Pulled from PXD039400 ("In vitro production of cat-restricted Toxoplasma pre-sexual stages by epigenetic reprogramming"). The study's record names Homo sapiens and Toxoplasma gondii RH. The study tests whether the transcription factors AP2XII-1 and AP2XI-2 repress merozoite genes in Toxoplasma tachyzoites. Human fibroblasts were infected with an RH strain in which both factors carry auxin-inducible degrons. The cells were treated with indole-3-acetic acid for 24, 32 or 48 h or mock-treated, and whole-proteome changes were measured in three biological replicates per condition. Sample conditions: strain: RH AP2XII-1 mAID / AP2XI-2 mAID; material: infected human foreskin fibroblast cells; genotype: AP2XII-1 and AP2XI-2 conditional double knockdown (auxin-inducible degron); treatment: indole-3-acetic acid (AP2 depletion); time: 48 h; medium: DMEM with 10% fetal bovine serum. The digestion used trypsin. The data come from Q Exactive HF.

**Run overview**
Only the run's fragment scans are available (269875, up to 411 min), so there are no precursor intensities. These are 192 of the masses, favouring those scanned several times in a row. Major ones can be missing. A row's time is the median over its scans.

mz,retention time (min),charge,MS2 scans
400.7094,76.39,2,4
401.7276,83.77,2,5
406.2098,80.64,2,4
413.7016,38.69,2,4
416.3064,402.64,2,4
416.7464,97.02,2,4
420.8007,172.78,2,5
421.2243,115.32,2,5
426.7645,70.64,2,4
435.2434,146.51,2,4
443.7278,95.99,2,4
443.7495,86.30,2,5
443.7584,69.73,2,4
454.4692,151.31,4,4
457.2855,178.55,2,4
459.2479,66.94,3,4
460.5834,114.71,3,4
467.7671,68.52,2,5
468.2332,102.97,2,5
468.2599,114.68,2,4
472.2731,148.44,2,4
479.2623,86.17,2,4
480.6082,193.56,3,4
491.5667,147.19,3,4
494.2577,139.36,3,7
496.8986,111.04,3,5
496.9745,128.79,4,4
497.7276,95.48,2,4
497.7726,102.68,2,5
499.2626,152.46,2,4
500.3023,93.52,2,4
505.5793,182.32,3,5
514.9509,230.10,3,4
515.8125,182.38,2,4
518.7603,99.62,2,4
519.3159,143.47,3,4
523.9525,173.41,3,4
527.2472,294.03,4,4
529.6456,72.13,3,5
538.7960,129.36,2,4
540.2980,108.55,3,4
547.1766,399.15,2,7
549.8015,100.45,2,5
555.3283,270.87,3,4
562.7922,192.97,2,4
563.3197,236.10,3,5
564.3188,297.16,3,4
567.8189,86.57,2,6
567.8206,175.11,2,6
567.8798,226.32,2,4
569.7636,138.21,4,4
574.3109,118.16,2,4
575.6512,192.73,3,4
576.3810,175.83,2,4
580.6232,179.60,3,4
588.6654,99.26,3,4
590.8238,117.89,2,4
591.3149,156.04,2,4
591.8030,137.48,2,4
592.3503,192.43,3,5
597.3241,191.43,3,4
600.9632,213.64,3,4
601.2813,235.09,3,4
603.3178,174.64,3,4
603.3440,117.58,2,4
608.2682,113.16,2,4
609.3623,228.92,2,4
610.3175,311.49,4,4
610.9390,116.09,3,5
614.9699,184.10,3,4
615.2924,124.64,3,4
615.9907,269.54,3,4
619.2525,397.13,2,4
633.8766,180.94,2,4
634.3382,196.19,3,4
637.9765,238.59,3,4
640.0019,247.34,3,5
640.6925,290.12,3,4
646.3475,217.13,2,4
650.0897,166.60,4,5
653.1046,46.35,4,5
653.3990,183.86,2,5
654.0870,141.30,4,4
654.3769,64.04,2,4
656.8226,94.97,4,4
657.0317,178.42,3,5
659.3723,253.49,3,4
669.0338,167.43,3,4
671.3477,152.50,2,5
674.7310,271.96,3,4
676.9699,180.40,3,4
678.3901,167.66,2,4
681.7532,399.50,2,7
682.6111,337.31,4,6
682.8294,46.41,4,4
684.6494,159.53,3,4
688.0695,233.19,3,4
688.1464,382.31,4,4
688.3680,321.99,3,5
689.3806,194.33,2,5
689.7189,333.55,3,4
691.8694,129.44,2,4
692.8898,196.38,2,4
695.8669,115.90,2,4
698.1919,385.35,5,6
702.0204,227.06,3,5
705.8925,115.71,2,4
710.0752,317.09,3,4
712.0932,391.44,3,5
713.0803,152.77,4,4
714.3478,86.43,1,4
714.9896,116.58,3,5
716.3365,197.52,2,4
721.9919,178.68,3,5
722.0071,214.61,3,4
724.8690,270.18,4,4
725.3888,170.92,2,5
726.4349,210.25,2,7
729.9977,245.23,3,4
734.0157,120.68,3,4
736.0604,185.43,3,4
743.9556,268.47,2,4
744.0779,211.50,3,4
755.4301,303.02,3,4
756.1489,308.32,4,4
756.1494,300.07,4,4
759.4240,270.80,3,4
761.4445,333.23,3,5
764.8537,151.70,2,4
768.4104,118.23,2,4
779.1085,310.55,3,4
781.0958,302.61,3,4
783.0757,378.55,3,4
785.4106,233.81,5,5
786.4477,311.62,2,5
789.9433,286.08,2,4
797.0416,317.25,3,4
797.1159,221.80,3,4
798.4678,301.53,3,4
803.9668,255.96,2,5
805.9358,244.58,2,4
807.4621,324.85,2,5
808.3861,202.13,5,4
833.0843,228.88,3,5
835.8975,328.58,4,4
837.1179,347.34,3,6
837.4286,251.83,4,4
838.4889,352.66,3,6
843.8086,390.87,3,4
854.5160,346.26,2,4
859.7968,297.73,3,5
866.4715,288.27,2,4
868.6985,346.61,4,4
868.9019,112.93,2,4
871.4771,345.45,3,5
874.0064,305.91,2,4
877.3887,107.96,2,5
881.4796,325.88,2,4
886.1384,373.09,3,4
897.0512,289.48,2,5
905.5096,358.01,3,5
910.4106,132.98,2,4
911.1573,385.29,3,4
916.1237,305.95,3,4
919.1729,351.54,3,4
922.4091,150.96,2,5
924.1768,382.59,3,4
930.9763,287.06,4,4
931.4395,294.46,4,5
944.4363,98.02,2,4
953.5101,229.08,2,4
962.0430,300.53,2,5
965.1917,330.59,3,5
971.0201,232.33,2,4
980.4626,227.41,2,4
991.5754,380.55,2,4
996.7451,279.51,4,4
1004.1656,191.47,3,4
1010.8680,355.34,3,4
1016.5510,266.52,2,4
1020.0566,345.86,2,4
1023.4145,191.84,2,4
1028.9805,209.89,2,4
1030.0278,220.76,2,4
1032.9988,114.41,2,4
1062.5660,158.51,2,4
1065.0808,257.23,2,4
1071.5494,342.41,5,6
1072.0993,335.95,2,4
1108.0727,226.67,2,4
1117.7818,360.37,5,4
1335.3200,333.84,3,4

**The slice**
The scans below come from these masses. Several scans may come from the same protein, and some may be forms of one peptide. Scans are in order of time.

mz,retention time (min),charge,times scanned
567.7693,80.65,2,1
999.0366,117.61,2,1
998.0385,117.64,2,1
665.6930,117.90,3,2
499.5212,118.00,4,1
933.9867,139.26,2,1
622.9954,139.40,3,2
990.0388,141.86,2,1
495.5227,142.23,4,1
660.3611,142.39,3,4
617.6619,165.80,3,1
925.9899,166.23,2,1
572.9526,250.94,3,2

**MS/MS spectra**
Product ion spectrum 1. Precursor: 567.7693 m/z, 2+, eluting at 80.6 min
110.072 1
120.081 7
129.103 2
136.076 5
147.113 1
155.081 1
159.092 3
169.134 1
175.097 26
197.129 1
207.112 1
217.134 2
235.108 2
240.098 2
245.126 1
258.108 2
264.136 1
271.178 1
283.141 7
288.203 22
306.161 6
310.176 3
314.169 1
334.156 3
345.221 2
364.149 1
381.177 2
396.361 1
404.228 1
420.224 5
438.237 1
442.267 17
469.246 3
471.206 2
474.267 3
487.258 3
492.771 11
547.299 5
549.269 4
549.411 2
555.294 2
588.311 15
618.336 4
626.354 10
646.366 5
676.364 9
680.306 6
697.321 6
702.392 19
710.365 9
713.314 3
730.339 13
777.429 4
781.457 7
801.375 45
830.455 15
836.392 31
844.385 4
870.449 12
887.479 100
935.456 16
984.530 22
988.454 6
Potential peptides: {"FWAYEQYK": "99%"}
Peak assignments:
120.081: F immonium
129.103: y1-H2O+
136.076: Y immonium
147.113: y1+
159.092: W immonium
306.161: a2+
310.176: y2+
334.156: b2+
420.224: y3-H2O+
438.237: y3+
549.269: y4-H2O+
713.314: y5-NH3+
730.339: y5+
801.375: y6+

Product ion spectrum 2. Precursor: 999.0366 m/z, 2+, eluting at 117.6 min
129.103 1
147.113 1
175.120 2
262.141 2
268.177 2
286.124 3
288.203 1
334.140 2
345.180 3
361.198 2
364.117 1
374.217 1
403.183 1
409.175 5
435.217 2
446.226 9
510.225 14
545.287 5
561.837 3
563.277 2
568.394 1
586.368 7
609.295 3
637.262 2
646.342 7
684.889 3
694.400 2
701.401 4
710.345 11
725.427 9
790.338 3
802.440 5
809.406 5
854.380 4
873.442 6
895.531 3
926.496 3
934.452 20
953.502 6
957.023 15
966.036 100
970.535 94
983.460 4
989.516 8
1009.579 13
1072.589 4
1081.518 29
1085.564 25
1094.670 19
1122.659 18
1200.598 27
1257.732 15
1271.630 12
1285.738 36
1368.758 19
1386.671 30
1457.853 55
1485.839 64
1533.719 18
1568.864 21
Potential peptides: {"KRPTLEGLNIYTVTM[Oxidation]DK picked at isotope +2": "99%"}
Peak assignments:
129.103: y1-H2O+
147.113: y1+
262.141: y2+
268.177: b2-NH3+
345.180: y3-CH4SO+
364.117: internal TM[Oxidation]D
409.175: y3+
446.226: y4-CH4SO+
510.225: y4+
561.837: b10++
609.295: y5+
646.342: y6-CH4SO+
684.889: b12-H2O++
710.345: y6+
725.427: b6+
809.406: y7-CH4SO+
895.531: b8+
966.036: parent-CH4SO++
989.516: parent-NH3++
1009.579: b9+
1094.670: a10+
1122.659: b10+
1257.732: a11+
1285.738: b11+
1368.758: b12-H2O+
1457.853: a13+
1485.839: b13+
1568.864: b14-H2O+

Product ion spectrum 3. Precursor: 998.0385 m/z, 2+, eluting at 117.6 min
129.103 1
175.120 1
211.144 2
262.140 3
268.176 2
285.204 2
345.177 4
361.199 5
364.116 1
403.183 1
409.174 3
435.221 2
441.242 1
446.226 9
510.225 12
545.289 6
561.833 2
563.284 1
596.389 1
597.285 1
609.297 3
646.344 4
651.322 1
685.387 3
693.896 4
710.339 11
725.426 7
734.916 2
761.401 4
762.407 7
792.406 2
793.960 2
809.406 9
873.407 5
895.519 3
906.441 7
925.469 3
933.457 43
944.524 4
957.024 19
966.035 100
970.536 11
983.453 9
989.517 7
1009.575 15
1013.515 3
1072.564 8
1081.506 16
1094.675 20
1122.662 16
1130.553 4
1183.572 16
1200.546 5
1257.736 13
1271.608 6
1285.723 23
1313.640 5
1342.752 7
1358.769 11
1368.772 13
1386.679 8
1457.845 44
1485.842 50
Potential peptides: {"KRPTLEGLNIYTVTM[Oxidation]DK": "99%"}
Peak assignments:
129.103: y1-H2O+
262.140: y2+
268.176: b2-NH3+
285.204: b2+
345.177: y3-CH4SO+
364.116: internal TM[Oxidation]D
409.174: y3+
446.226: y4-CH4SO+
510.225: y4+
561.833: b10++
596.389: b5+
609.297: y5+
646.344: y6-CH4SO+
685.387: b12-NH3++
693.896: b12++
710.339: y6+
725.426: b6+
734.916: b13-NH3++
793.960: b14++
809.406: y7-CH4SO+
873.407: y7+
895.519: b8+
925.469: y16-NH3++
966.035: parent-CH4SO++
989.517: parent-NH3++
1009.575: b9+
1094.675: a10+
1122.662: b10+
1257.736: a11+
1285.723: b11+
1368.772: b12-H2O+
1457.845: a13+
1485.842: b13+

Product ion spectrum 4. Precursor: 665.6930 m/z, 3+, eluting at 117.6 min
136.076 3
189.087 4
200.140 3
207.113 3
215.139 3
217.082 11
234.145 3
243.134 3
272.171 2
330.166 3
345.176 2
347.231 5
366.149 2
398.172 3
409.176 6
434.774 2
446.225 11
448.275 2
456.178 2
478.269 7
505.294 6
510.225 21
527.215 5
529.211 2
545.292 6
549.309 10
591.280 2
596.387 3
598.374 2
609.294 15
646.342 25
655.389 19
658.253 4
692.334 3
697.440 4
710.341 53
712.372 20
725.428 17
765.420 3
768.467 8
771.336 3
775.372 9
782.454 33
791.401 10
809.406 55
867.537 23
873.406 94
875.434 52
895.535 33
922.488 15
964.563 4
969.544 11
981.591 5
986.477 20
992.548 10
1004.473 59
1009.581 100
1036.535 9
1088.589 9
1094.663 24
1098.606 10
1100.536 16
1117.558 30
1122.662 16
The same neutral mass as scan 3, in a different charge state and at about the same time. Recurring here: scan 3's b8+, b9+, b10+, y3+, y4+, y5+, y6+ and y7+.
Potential peptides: {"KRPTLEGLNIYTVTM[Oxidation]DK": "99%"}
Peak assignments:
136.076: Y immonium
215.139: internal TL
243.134: internal LE
345.176: y3-CH4SO+
409.176: y3+
446.225: y4-CH4SO+
448.275: b8++
505.294: b9++
510.225: y4+
545.292: y5-CH4SO+
591.280: y5-H2O+
596.387: b5+
609.294: y5+
646.342: y6-CH4SO+
692.334: y6-H2O+
697.440: a6+
710.341: y6+
725.428: b6+
765.420: b7-NH3+
782.454: b7+
809.406: y7-CH4SO+
873.406: y7+
895.535: b8+
922.488: y8-CH4SO+
981.591: a9+
986.477: y8+
992.548: b9-NH3+
1009.581: b9+
1036.535: y9-CH4SO+
1094.663: a10+
1100.536: y9+
1122.662: b10+

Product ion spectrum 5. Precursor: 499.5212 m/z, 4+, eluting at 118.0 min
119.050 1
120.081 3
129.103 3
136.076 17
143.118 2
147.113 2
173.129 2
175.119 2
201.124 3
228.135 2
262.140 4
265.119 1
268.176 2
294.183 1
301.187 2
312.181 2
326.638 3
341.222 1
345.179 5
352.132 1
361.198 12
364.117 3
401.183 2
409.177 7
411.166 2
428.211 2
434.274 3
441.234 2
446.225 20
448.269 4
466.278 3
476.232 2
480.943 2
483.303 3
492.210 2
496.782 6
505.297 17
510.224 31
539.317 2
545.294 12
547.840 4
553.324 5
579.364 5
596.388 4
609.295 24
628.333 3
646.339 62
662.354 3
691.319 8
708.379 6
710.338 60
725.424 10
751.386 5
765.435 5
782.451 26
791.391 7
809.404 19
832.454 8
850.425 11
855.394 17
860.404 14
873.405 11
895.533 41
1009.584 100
Same neutral mass as scan 4, at another charge and at about the same time. Recurring here: scan 4's b8++, b9+, b9++, y3+, y4+, y5+, y6+ and y7+.
Potential peptides: {"KRPTLEGLNIYTVTM[Oxidation]DK": "99%"}
Peak assignments:
129.103: y1-H2O+
136.076: Y immonium
147.113: y1+
173.129: internal TV-CO
201.124: internal TV
228.135: internal LN
262.140: y2+
265.119: internal YT
268.176: b2-NH3+
345.179: y3-CH4SO+
364.117: internal TM[Oxidation]D
409.177: y3+
441.234: internal PTLE
446.225: y4-CH4SO+
448.269: b8++
466.278: b4-NH3+
483.303: b4+
492.210: y4-H2O+
496.782: b9-NH3++
505.297: b9++
510.224: y4+
545.294: y5-CH4SO+
553.324: b10-NH3++
579.364: b5-NH3+
596.388: b5+
609.295: y5+
646.339: y6-CH4SO+
710.338: y6+
725.424: b6+
765.435: b7-NH3+
782.451: b7+
809.404: y7-CH4SO+
855.394: y7-H2O+
873.405: y7+
895.533: b8+
1009.584: b9+

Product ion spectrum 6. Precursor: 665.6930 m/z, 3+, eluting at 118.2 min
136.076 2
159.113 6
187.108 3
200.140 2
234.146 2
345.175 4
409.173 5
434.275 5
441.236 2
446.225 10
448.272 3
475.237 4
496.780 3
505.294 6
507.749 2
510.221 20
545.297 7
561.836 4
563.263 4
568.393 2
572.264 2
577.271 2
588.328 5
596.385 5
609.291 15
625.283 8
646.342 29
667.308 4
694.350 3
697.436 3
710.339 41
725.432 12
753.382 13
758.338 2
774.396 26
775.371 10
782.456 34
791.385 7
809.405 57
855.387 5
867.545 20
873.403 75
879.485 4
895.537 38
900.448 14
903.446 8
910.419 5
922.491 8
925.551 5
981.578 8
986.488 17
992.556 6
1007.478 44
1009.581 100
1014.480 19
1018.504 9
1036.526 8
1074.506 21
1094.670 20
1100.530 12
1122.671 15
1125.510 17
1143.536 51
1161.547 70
Same precursor as scan 4. The peaks in common include scan 4's b10+, y3+, y4+, y5+, y6+, y7+, y8+ and y9+.
Potential peptides: {"KRPTLEGLNIYTVTM[Oxidation]DK": "99%"}
Peak assignments:
136.076: Y immonium
345.175: y3-CH4SO+
409.173: y3+
441.236: internal PTLE
446.225: y4-CH4SO+
448.272: b8++
496.780: b9-NH3++
505.294: b9++
510.221: y4+
545.297: y5-CH4SO+
561.836: b10++
568.393: a5+
596.385: b5+
609.291: y5+
646.342: y6-CH4SO+
697.436: a6+
710.339: y6+
725.432: b6+
782.456: b7+
809.405: y7-CH4SO+
855.387: y7-H2O+
867.545: a8+
873.403: y7+
895.537: b8+
922.491: y8-CH4SO+
986.488: y8+
992.556: b9-NH3+
1009.581: b9+
1036.526: y9-CH4SO+
1094.670: a10+
1100.530: y9+
1122.671: b10+
Looks chimeric with: APSGNEWINWR (2+), giving y4+ 588.328, y6+ 903.446, y8+ 1074.506, y9+ 1161.547

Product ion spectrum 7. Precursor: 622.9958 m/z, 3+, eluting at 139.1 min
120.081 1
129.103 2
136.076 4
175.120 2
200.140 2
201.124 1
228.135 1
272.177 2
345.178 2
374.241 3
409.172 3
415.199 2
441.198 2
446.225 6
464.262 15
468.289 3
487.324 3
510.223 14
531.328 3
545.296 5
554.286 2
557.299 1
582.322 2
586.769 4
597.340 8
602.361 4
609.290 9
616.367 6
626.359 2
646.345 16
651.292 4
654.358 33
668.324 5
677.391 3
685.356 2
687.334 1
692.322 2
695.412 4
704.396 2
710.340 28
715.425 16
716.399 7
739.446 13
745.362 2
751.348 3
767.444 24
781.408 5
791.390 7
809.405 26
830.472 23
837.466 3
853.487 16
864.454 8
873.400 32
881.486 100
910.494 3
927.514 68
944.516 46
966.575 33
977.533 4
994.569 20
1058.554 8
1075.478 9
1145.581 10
Relative to scan 5, the neutral mass is about 128.09 Da lighter. Recurring here: scan 5's y3+, y4+, y5+, y6+ and y7+. Shifted by that mass: that scan's b5+ to 468.289 (b4+ here), b6+ to 597.340 (b5+ here), b7+ to 654.358 (b6+ here), b8+ to 767.444 (b7+ here), b9+ to 881.486 (b8+ here).
Potential peptides: {"RPTLEGLNIYTVTM[Oxidation]DK": "99%"}
Peak assignments:
129.103: y1-H2O+
136.076: Y immonium
200.140: internal LN-CO
201.124: internal TV
228.135: internal LN
345.178: y3-CH4SO+
409.172: y3+
446.225: y4-CH4SO+
468.289: b4+
510.223: y4+
545.296: y5-CH4SO+
597.340: b5+
609.290: y5+
626.359: a6+
646.345: y6-CH4SO+
654.358: b6+
692.322: y6-H2O+
710.340: y6+
739.446: a7+
767.444: b7+
809.405: y7-CH4SO+
853.487: a8+
864.454: b8-NH3+
873.400: y7+
881.486: b8+
966.575: a9+
977.533: b9-NH3+
994.569: b9+
Looks chimeric with: VSMPDVELNLK (2+), giving y3+ 374.241, b4+ 415.199, y4+ 487.324, y5+ 616.367, y8+ 927.514, y9+ 1058.554, y10+ 1145.581

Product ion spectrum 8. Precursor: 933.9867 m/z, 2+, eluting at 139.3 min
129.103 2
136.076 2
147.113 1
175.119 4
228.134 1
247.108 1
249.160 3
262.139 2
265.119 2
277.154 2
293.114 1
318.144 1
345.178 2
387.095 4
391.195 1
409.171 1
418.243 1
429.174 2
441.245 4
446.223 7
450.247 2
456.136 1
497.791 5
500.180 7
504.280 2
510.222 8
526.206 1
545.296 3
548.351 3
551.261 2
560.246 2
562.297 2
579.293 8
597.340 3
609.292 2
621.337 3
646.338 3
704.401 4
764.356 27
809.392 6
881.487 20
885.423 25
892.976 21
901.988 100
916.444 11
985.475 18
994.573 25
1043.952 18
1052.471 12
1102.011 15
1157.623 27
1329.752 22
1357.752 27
Same neutral mass as scan 7, in a different charge state and at about the same time. Recurring here: that scan's b5+, b8+, b9+, y3+, y4+ and y5+.
Potential peptides: {"RPTLEGLNIYTVTM[Oxidation]DK": "99%"}
Peak assignments:
129.103: y1-H2O+
136.076: Y immonium
147.113: y1+
262.139: y2+
345.178: y3-CH4SO+
391.195: internal NIY
409.171: y3+
441.245: b8++
446.223: y4-CH4SO+
497.791: b9++
504.280: internal LNIY
510.222: y4+
545.296: y5-CH4SO+
597.340: b5+
609.292: y5+
621.337: b11-NH3++
646.338: y6-CH4SO+
881.487: b8+
901.988: parent-CH4SO++
994.573: b9+
1157.623: b10+
1329.752: a12+
1357.752: b12+

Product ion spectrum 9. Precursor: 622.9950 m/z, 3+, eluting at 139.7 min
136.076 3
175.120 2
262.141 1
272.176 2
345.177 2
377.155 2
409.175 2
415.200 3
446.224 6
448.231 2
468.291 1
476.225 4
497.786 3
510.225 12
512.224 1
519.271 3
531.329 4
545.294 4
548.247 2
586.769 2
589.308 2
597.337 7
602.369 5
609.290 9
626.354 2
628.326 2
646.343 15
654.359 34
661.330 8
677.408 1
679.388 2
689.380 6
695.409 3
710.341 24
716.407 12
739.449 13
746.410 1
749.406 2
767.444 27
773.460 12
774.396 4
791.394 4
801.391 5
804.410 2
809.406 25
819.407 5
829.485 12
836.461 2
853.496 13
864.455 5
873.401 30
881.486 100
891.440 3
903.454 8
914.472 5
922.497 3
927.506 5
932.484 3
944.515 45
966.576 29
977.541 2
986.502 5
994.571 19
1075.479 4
Same precursor as scan 7. Recurring here: that scan's b7+, b8+, b9+, y3+, y4+, y5+, y6+ and y7+.
Potential peptides: {"RPTLEGLNIYTVTM[Oxidation]DK": "99%"}
Peak assignments:
136.076: Y immonium
262.141: y2+
345.177: y3-CH4SO+
409.175: y3+
446.224: y4-CH4SO+
468.291: b4+
497.786: b9++
510.225: y4+
545.294: y5-CH4SO+
597.337: b5+
609.290: y5+
646.343: y6-CH4SO+
654.359: b6+
710.341: y6+
739.449: a7+
767.444: b7+
809.406: y7-CH4SO+
853.496: a8+
864.455: b8-NH3+
873.401: y7+
881.486: b8+
922.497: y8-CH4SO+
966.576: a9+
977.541: b9-NH3+
994.571: b9+

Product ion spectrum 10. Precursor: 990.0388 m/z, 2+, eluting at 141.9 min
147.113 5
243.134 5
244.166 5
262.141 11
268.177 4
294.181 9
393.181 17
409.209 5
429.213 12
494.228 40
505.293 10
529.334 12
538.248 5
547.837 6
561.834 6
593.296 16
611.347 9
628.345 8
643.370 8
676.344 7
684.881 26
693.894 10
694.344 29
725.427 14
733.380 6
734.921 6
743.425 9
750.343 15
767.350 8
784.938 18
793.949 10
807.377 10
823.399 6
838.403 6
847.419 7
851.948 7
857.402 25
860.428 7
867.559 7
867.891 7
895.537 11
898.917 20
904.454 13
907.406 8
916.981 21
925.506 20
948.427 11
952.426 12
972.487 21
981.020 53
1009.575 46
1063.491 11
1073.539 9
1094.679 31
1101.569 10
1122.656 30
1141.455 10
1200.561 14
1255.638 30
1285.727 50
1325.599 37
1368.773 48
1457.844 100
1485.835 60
Against scan 5, the neutral mass is about 15.99 Da lighter. The peaks in common include that scan's b6+, b8+, b9+, b9++, y1+ and y2+. Moved by the same mass: that scan's y3+ to 393.181, y4+ to 494.228, y5+ to 593.296, y6+ to 694.344, y7+ to 857.402.
Potential peptides: {"KRPTLEGLNIYTVTMDK": "99%"}
Peak assignments:
147.113: y1+
243.134: internal LE
262.141: y2+
268.177: b2-NH3+
393.181: y3+
494.228: y4+
505.293: b9++
561.834: b10++
593.296: y5+
643.370: b11++
676.344: y6-H2O+
684.881: b12-H2O++
693.894: b12++
694.344: y6+
725.427: b6+
734.921: b13-NH3++
743.425: b13++
784.938: b14-H2O++
793.949: b14++
857.402: y7+
895.537: b8+
916.981: b16++
981.020: parent-H2O++
1009.575: b9+
1122.656: b10+
1285.727: b11+
1368.773: b12-H2O+
1457.844: a13+
1485.835: b13+

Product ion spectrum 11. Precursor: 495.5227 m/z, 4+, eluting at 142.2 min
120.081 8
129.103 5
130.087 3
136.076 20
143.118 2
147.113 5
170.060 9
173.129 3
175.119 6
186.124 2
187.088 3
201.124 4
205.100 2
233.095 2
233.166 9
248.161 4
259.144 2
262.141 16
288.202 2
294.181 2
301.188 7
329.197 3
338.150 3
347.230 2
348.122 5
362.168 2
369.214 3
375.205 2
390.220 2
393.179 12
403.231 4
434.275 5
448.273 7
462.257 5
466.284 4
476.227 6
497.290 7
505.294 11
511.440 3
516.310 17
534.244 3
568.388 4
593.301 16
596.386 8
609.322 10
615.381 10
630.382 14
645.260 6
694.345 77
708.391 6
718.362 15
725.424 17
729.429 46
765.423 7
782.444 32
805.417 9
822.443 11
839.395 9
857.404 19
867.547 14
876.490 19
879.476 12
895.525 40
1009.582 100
Same neutral mass as scan 10, at another charge and at about the same time. The peaks in common include scan 10's b9+, b9++, y1+, y2+, y3+, y5+, y6+ and y7+.
Potential peptides: {"KRPTLEGLNIYTVTMDK": "99%"}
Peak assignments:
129.103: y1-H2O+
130.087: y1-NH3+
136.076: Y immonium
147.113: y1+
173.129: internal TV-CO
201.124: internal TV
205.100: internal TM-CO
233.095: internal TM
262.141: y2+
348.122: internal TMD
393.179: y3+
448.273: b8++
466.284: b4-NH3+
505.294: b9++
593.301: y5+
596.386: b5+
694.345: y6+
708.391: b6-NH3+
725.424: b6+
765.423: b7-NH3+
782.444: b7+
839.395: y7-H2O+
857.404: y7+
867.547: a8+
895.525: b8+
1009.582: b9+
Looks chimeric with: LFNVILDR (2+), giving y1+ 175.119, b3+ 375.205, y3+ 403.231, y5+ 615.381, y6+ 729.429, y7+ 876.490

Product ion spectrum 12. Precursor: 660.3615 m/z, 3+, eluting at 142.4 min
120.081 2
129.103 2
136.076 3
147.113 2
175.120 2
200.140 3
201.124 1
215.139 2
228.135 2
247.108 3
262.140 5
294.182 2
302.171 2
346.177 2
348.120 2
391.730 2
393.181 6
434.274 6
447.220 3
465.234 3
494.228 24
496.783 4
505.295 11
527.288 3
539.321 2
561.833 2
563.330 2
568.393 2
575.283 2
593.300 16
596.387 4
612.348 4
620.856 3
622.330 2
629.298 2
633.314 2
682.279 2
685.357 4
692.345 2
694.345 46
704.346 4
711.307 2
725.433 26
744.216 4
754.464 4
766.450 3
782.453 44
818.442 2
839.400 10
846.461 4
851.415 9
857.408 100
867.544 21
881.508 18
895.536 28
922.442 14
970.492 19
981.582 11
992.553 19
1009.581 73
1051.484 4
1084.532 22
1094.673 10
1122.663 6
The same neutral mass as scan 10, at another charge and at about the same time. Recurring here: that scan's b10++, y1+, y2+, y3+, y4+, y5+, y6+ and y7+.
Potential peptides: {"KRPTLEGLNIYTVTMDK": "99%"}
Peak assignments:
129.103: y1-H2O+
136.076: Y immonium
147.113: y1+
200.140: internal LN-CO
201.124: internal TV
215.139: internal TL
228.135: internal LN
262.140: y2+
302.171: internal TVT
348.120: internal TMD
391.730: b7++
393.181: y3+
465.234: internal YTVT
494.228: y4+
496.783: b9-NH3++
505.295: b9++
561.833: b10++
568.393: a5+
575.283: y5-H2O+
593.300: y5+
596.387: b5+
692.345: y12++
694.345: y6+
725.433: b6+
782.453: b7+
839.400: y7-H2O+
857.408: y7+
867.544: a8+
895.536: b8+
970.492: y8+
981.582: a9+
992.553: b9-NH3+
1009.581: b9+
1084.532: y9+
1094.673: a10+
1122.663: b10+

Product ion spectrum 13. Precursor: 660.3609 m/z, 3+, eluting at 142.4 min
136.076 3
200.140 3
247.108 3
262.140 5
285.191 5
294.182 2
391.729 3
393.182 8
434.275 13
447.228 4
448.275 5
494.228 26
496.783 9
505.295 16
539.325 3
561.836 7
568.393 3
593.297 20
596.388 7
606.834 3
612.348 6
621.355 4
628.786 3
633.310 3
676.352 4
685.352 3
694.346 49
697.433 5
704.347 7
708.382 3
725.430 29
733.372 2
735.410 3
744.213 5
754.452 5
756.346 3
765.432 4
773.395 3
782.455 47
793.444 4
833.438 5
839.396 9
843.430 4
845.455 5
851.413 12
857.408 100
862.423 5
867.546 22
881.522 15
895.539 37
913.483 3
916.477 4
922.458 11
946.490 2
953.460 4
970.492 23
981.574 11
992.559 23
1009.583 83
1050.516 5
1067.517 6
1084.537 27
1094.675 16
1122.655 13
The same neutral mass as scan 11, in a different charge state and at about the same time. Shared peaks include scan 11's b8++, b9+, b9++, y2+, y3+, y5+, y6+ and y7+.
Potential peptides: {"KRPTLEGLNIYTVTMDK": "99%"}
Peak assignments:
136.076: Y immonium
262.140: y2+
391.729: b7++
393.182: y3+
448.275: b8++
494.228: y4+
496.783: b9-NH3++
505.295: b9++
561.836: b10++
568.393: a5+
593.297: y5+
596.388: b5+
694.346: y6+
697.433: a6+
725.430: b6+
765.432: b7-NH3+
782.455: b7+
839.396: y7-H2O+
857.408: y7+
867.546: a8+
895.539: b8+
953.460: y8-NH3+
970.492: y8+
992.559: b9-NH3+
1009.583: b9+
1067.517: y9-NH3+
1084.537: y9+
1094.675: a10+
1122.655: b10+

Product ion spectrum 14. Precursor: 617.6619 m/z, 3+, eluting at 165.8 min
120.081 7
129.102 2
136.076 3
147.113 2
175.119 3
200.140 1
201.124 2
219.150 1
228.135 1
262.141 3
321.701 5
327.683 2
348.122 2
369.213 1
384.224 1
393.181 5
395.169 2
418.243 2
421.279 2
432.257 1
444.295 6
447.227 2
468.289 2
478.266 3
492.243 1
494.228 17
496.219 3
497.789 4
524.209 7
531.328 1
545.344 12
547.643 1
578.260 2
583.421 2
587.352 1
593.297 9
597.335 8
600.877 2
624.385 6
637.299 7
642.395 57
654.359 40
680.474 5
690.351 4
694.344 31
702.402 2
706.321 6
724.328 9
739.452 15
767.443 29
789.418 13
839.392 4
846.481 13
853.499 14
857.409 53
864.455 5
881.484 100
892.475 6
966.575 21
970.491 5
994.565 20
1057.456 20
Against scan 8, the neutral mass is about 15.99 Da lighter. Shared peaks include scan 8's b5+, b8+, b9+, b9++, y1+ and y2+. Moved by the same mass: scan 8's y3+ to 393.181, y4+ to 494.228, y5+ to 593.297.
Potential peptides: {"RPTLEGLNIYTVTMDK": "99%"}
Peak assignments:
129.102: y1-H2O+
136.076: Y immonium
147.113: y1+
200.140: internal LN-CO
201.124: internal TV
228.135: internal LN
262.141: y2+
327.683: b6++
348.122: internal TMD
384.224: b7++
393.181: y3+
468.289: b4+
492.243: internal NIYT
494.228: y4+
497.789: b9++
593.297: y5+
597.335: b5+
654.359: b6+
694.344: y6+
767.443: b7+
839.392: y7-H2O+
857.409: y7+
864.455: b8-NH3+
881.484: b8+
966.575: a9+
970.491: y8+
994.565: b9+

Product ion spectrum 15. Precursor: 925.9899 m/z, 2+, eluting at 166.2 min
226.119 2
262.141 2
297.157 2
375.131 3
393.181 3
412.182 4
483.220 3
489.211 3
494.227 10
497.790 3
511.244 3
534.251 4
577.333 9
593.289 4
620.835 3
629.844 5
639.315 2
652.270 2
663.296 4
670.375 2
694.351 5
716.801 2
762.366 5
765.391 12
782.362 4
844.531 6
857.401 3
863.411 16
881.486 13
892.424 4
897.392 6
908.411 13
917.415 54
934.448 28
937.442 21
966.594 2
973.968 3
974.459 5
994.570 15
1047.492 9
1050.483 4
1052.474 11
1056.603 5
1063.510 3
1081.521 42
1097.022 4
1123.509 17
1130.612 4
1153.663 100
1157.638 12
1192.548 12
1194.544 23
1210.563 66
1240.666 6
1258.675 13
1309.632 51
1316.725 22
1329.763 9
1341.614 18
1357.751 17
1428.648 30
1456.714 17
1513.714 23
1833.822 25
Same neutral mass as scan 14, in a different charge state and at about the same time. The peaks in common include that scan's b9+, b9++, y2+, y3+, y4+, y5+, y6+ and y7+.
Potential peptides: {"RPTLEGLNIYTVTMDK": "90%"}
Peak assignments:
262.141: y2+
393.181: y3+
494.227: y4+
497.790: b9++
534.251: y9-NH3++
593.289: y5+
620.835: b11-H2O++
629.844: b11++
670.375: b12-H2O++
694.351: y6+
857.401: y7+
881.486: b8+
994.570: b9+
1157.638: b10+
1240.666: b11-H2O+
1258.675: b11+
1329.763: a12+
1357.751: b12+
Looks chimeric with: APQADVVFLPGNHSFAADGDSTAMISR (3+), giving b3+ 297.157, b5+ 483.220, y7+ 765.391, y9+ 937.442, y10+ 1052.474, y11+ 1123.509, y12+ 1194.544, y13+ 1341.614, y14+ 1428.648, y18+ 1833.822

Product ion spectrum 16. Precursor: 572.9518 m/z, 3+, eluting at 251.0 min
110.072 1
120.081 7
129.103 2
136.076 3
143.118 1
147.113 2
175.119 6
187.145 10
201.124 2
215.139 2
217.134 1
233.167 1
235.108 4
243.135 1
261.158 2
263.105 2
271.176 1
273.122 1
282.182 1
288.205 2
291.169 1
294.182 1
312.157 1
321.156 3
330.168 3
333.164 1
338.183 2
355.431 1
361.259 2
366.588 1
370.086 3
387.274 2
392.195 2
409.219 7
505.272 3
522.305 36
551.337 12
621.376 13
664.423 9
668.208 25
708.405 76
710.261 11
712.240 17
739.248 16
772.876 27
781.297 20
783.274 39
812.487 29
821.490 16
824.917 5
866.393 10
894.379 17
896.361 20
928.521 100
Potential peptides: {"GLGTDEDAIISVLAYR with an aluminium ion in place of three protons (+23.958 Da) (unlocalised)": "90%"}
Peak assignments:
136.076: Y immonium
143.118: a2+
175.119: y1+
201.124: internal IS
235.108: internal AY
321.156: y2-NH3+
338.183: y2+
370.086: internal TD[Cation:Al]E
392.195: y3-NH3+
409.219: y3+
522.305: y4+
621.376: y5+
708.405: y6+
712.240: b7+
783.274: b8+
821.490: y7+
896.361: b9+

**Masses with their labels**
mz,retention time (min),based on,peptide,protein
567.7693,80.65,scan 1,FWAYEQYK,SLC25A24
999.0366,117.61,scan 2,KRPTLEGLNIYTVTM[Oxidation]DK picked at isotope +2,SRS domain-containing protein (A0A7J6K0Q8)
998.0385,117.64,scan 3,KRPTLEGLNIYTVTM[Oxidation]DK,SRS domain-containing protein (A0A7J6K0Q8)
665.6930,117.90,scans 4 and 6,KRPTLEGLNIYTVTM[Oxidation]DK,SRS domain-containing protein (A0A7J6K0Q8)
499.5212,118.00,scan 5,KRPTLEGLNIYTVTM[Oxidation]DK,SRS domain-containing protein (A0A7J6K0Q8)
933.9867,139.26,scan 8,RPTLEGLNIYTVTM[Oxidation]DK,SRS domain-containing protein (A0A7J6K0Q8)
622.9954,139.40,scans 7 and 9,RPTLEGLNIYTVTM[Oxidation]DK,SRS domain-containing protein (A0A7J6K0Q8)
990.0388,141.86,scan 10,KRPTLEGLNIYTVTMDK,SRS domain-containing protein (A0A7J6K0Q8)
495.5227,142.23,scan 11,KRPTLEGLNIYTVTMDK,SRS domain-containing protein (A0A7J6K0Q8)
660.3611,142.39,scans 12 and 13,KRPTLEGLNIYTVTMDK,SRS domain-containing protein (A0A7J6K0Q8)
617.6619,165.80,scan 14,RPTLEGLNIYTVTMDK,SRS domain-containing protein (A0A7J6K0Q8)
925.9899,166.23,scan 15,RPTLEGLNIYTVTMDK,SRS domain-containing protein (A0A7J6K0Q8)
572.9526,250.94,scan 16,"GLGTDEDAIISVLAYR plus an aluminium ion in place of three protons (+23.958 Da), site not determined",ANXA4

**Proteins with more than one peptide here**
- Scans 2, 3, 4, 5, 6, 7, 8, 9, 10, 11, 12, 13, 14 and 15: 2 peptides of SRS domain-containing protein (TGRH88_038660, A0A7J6K0Q8, Toxoplasma gondii). These scans cover residues 120-136 of its 373 residues.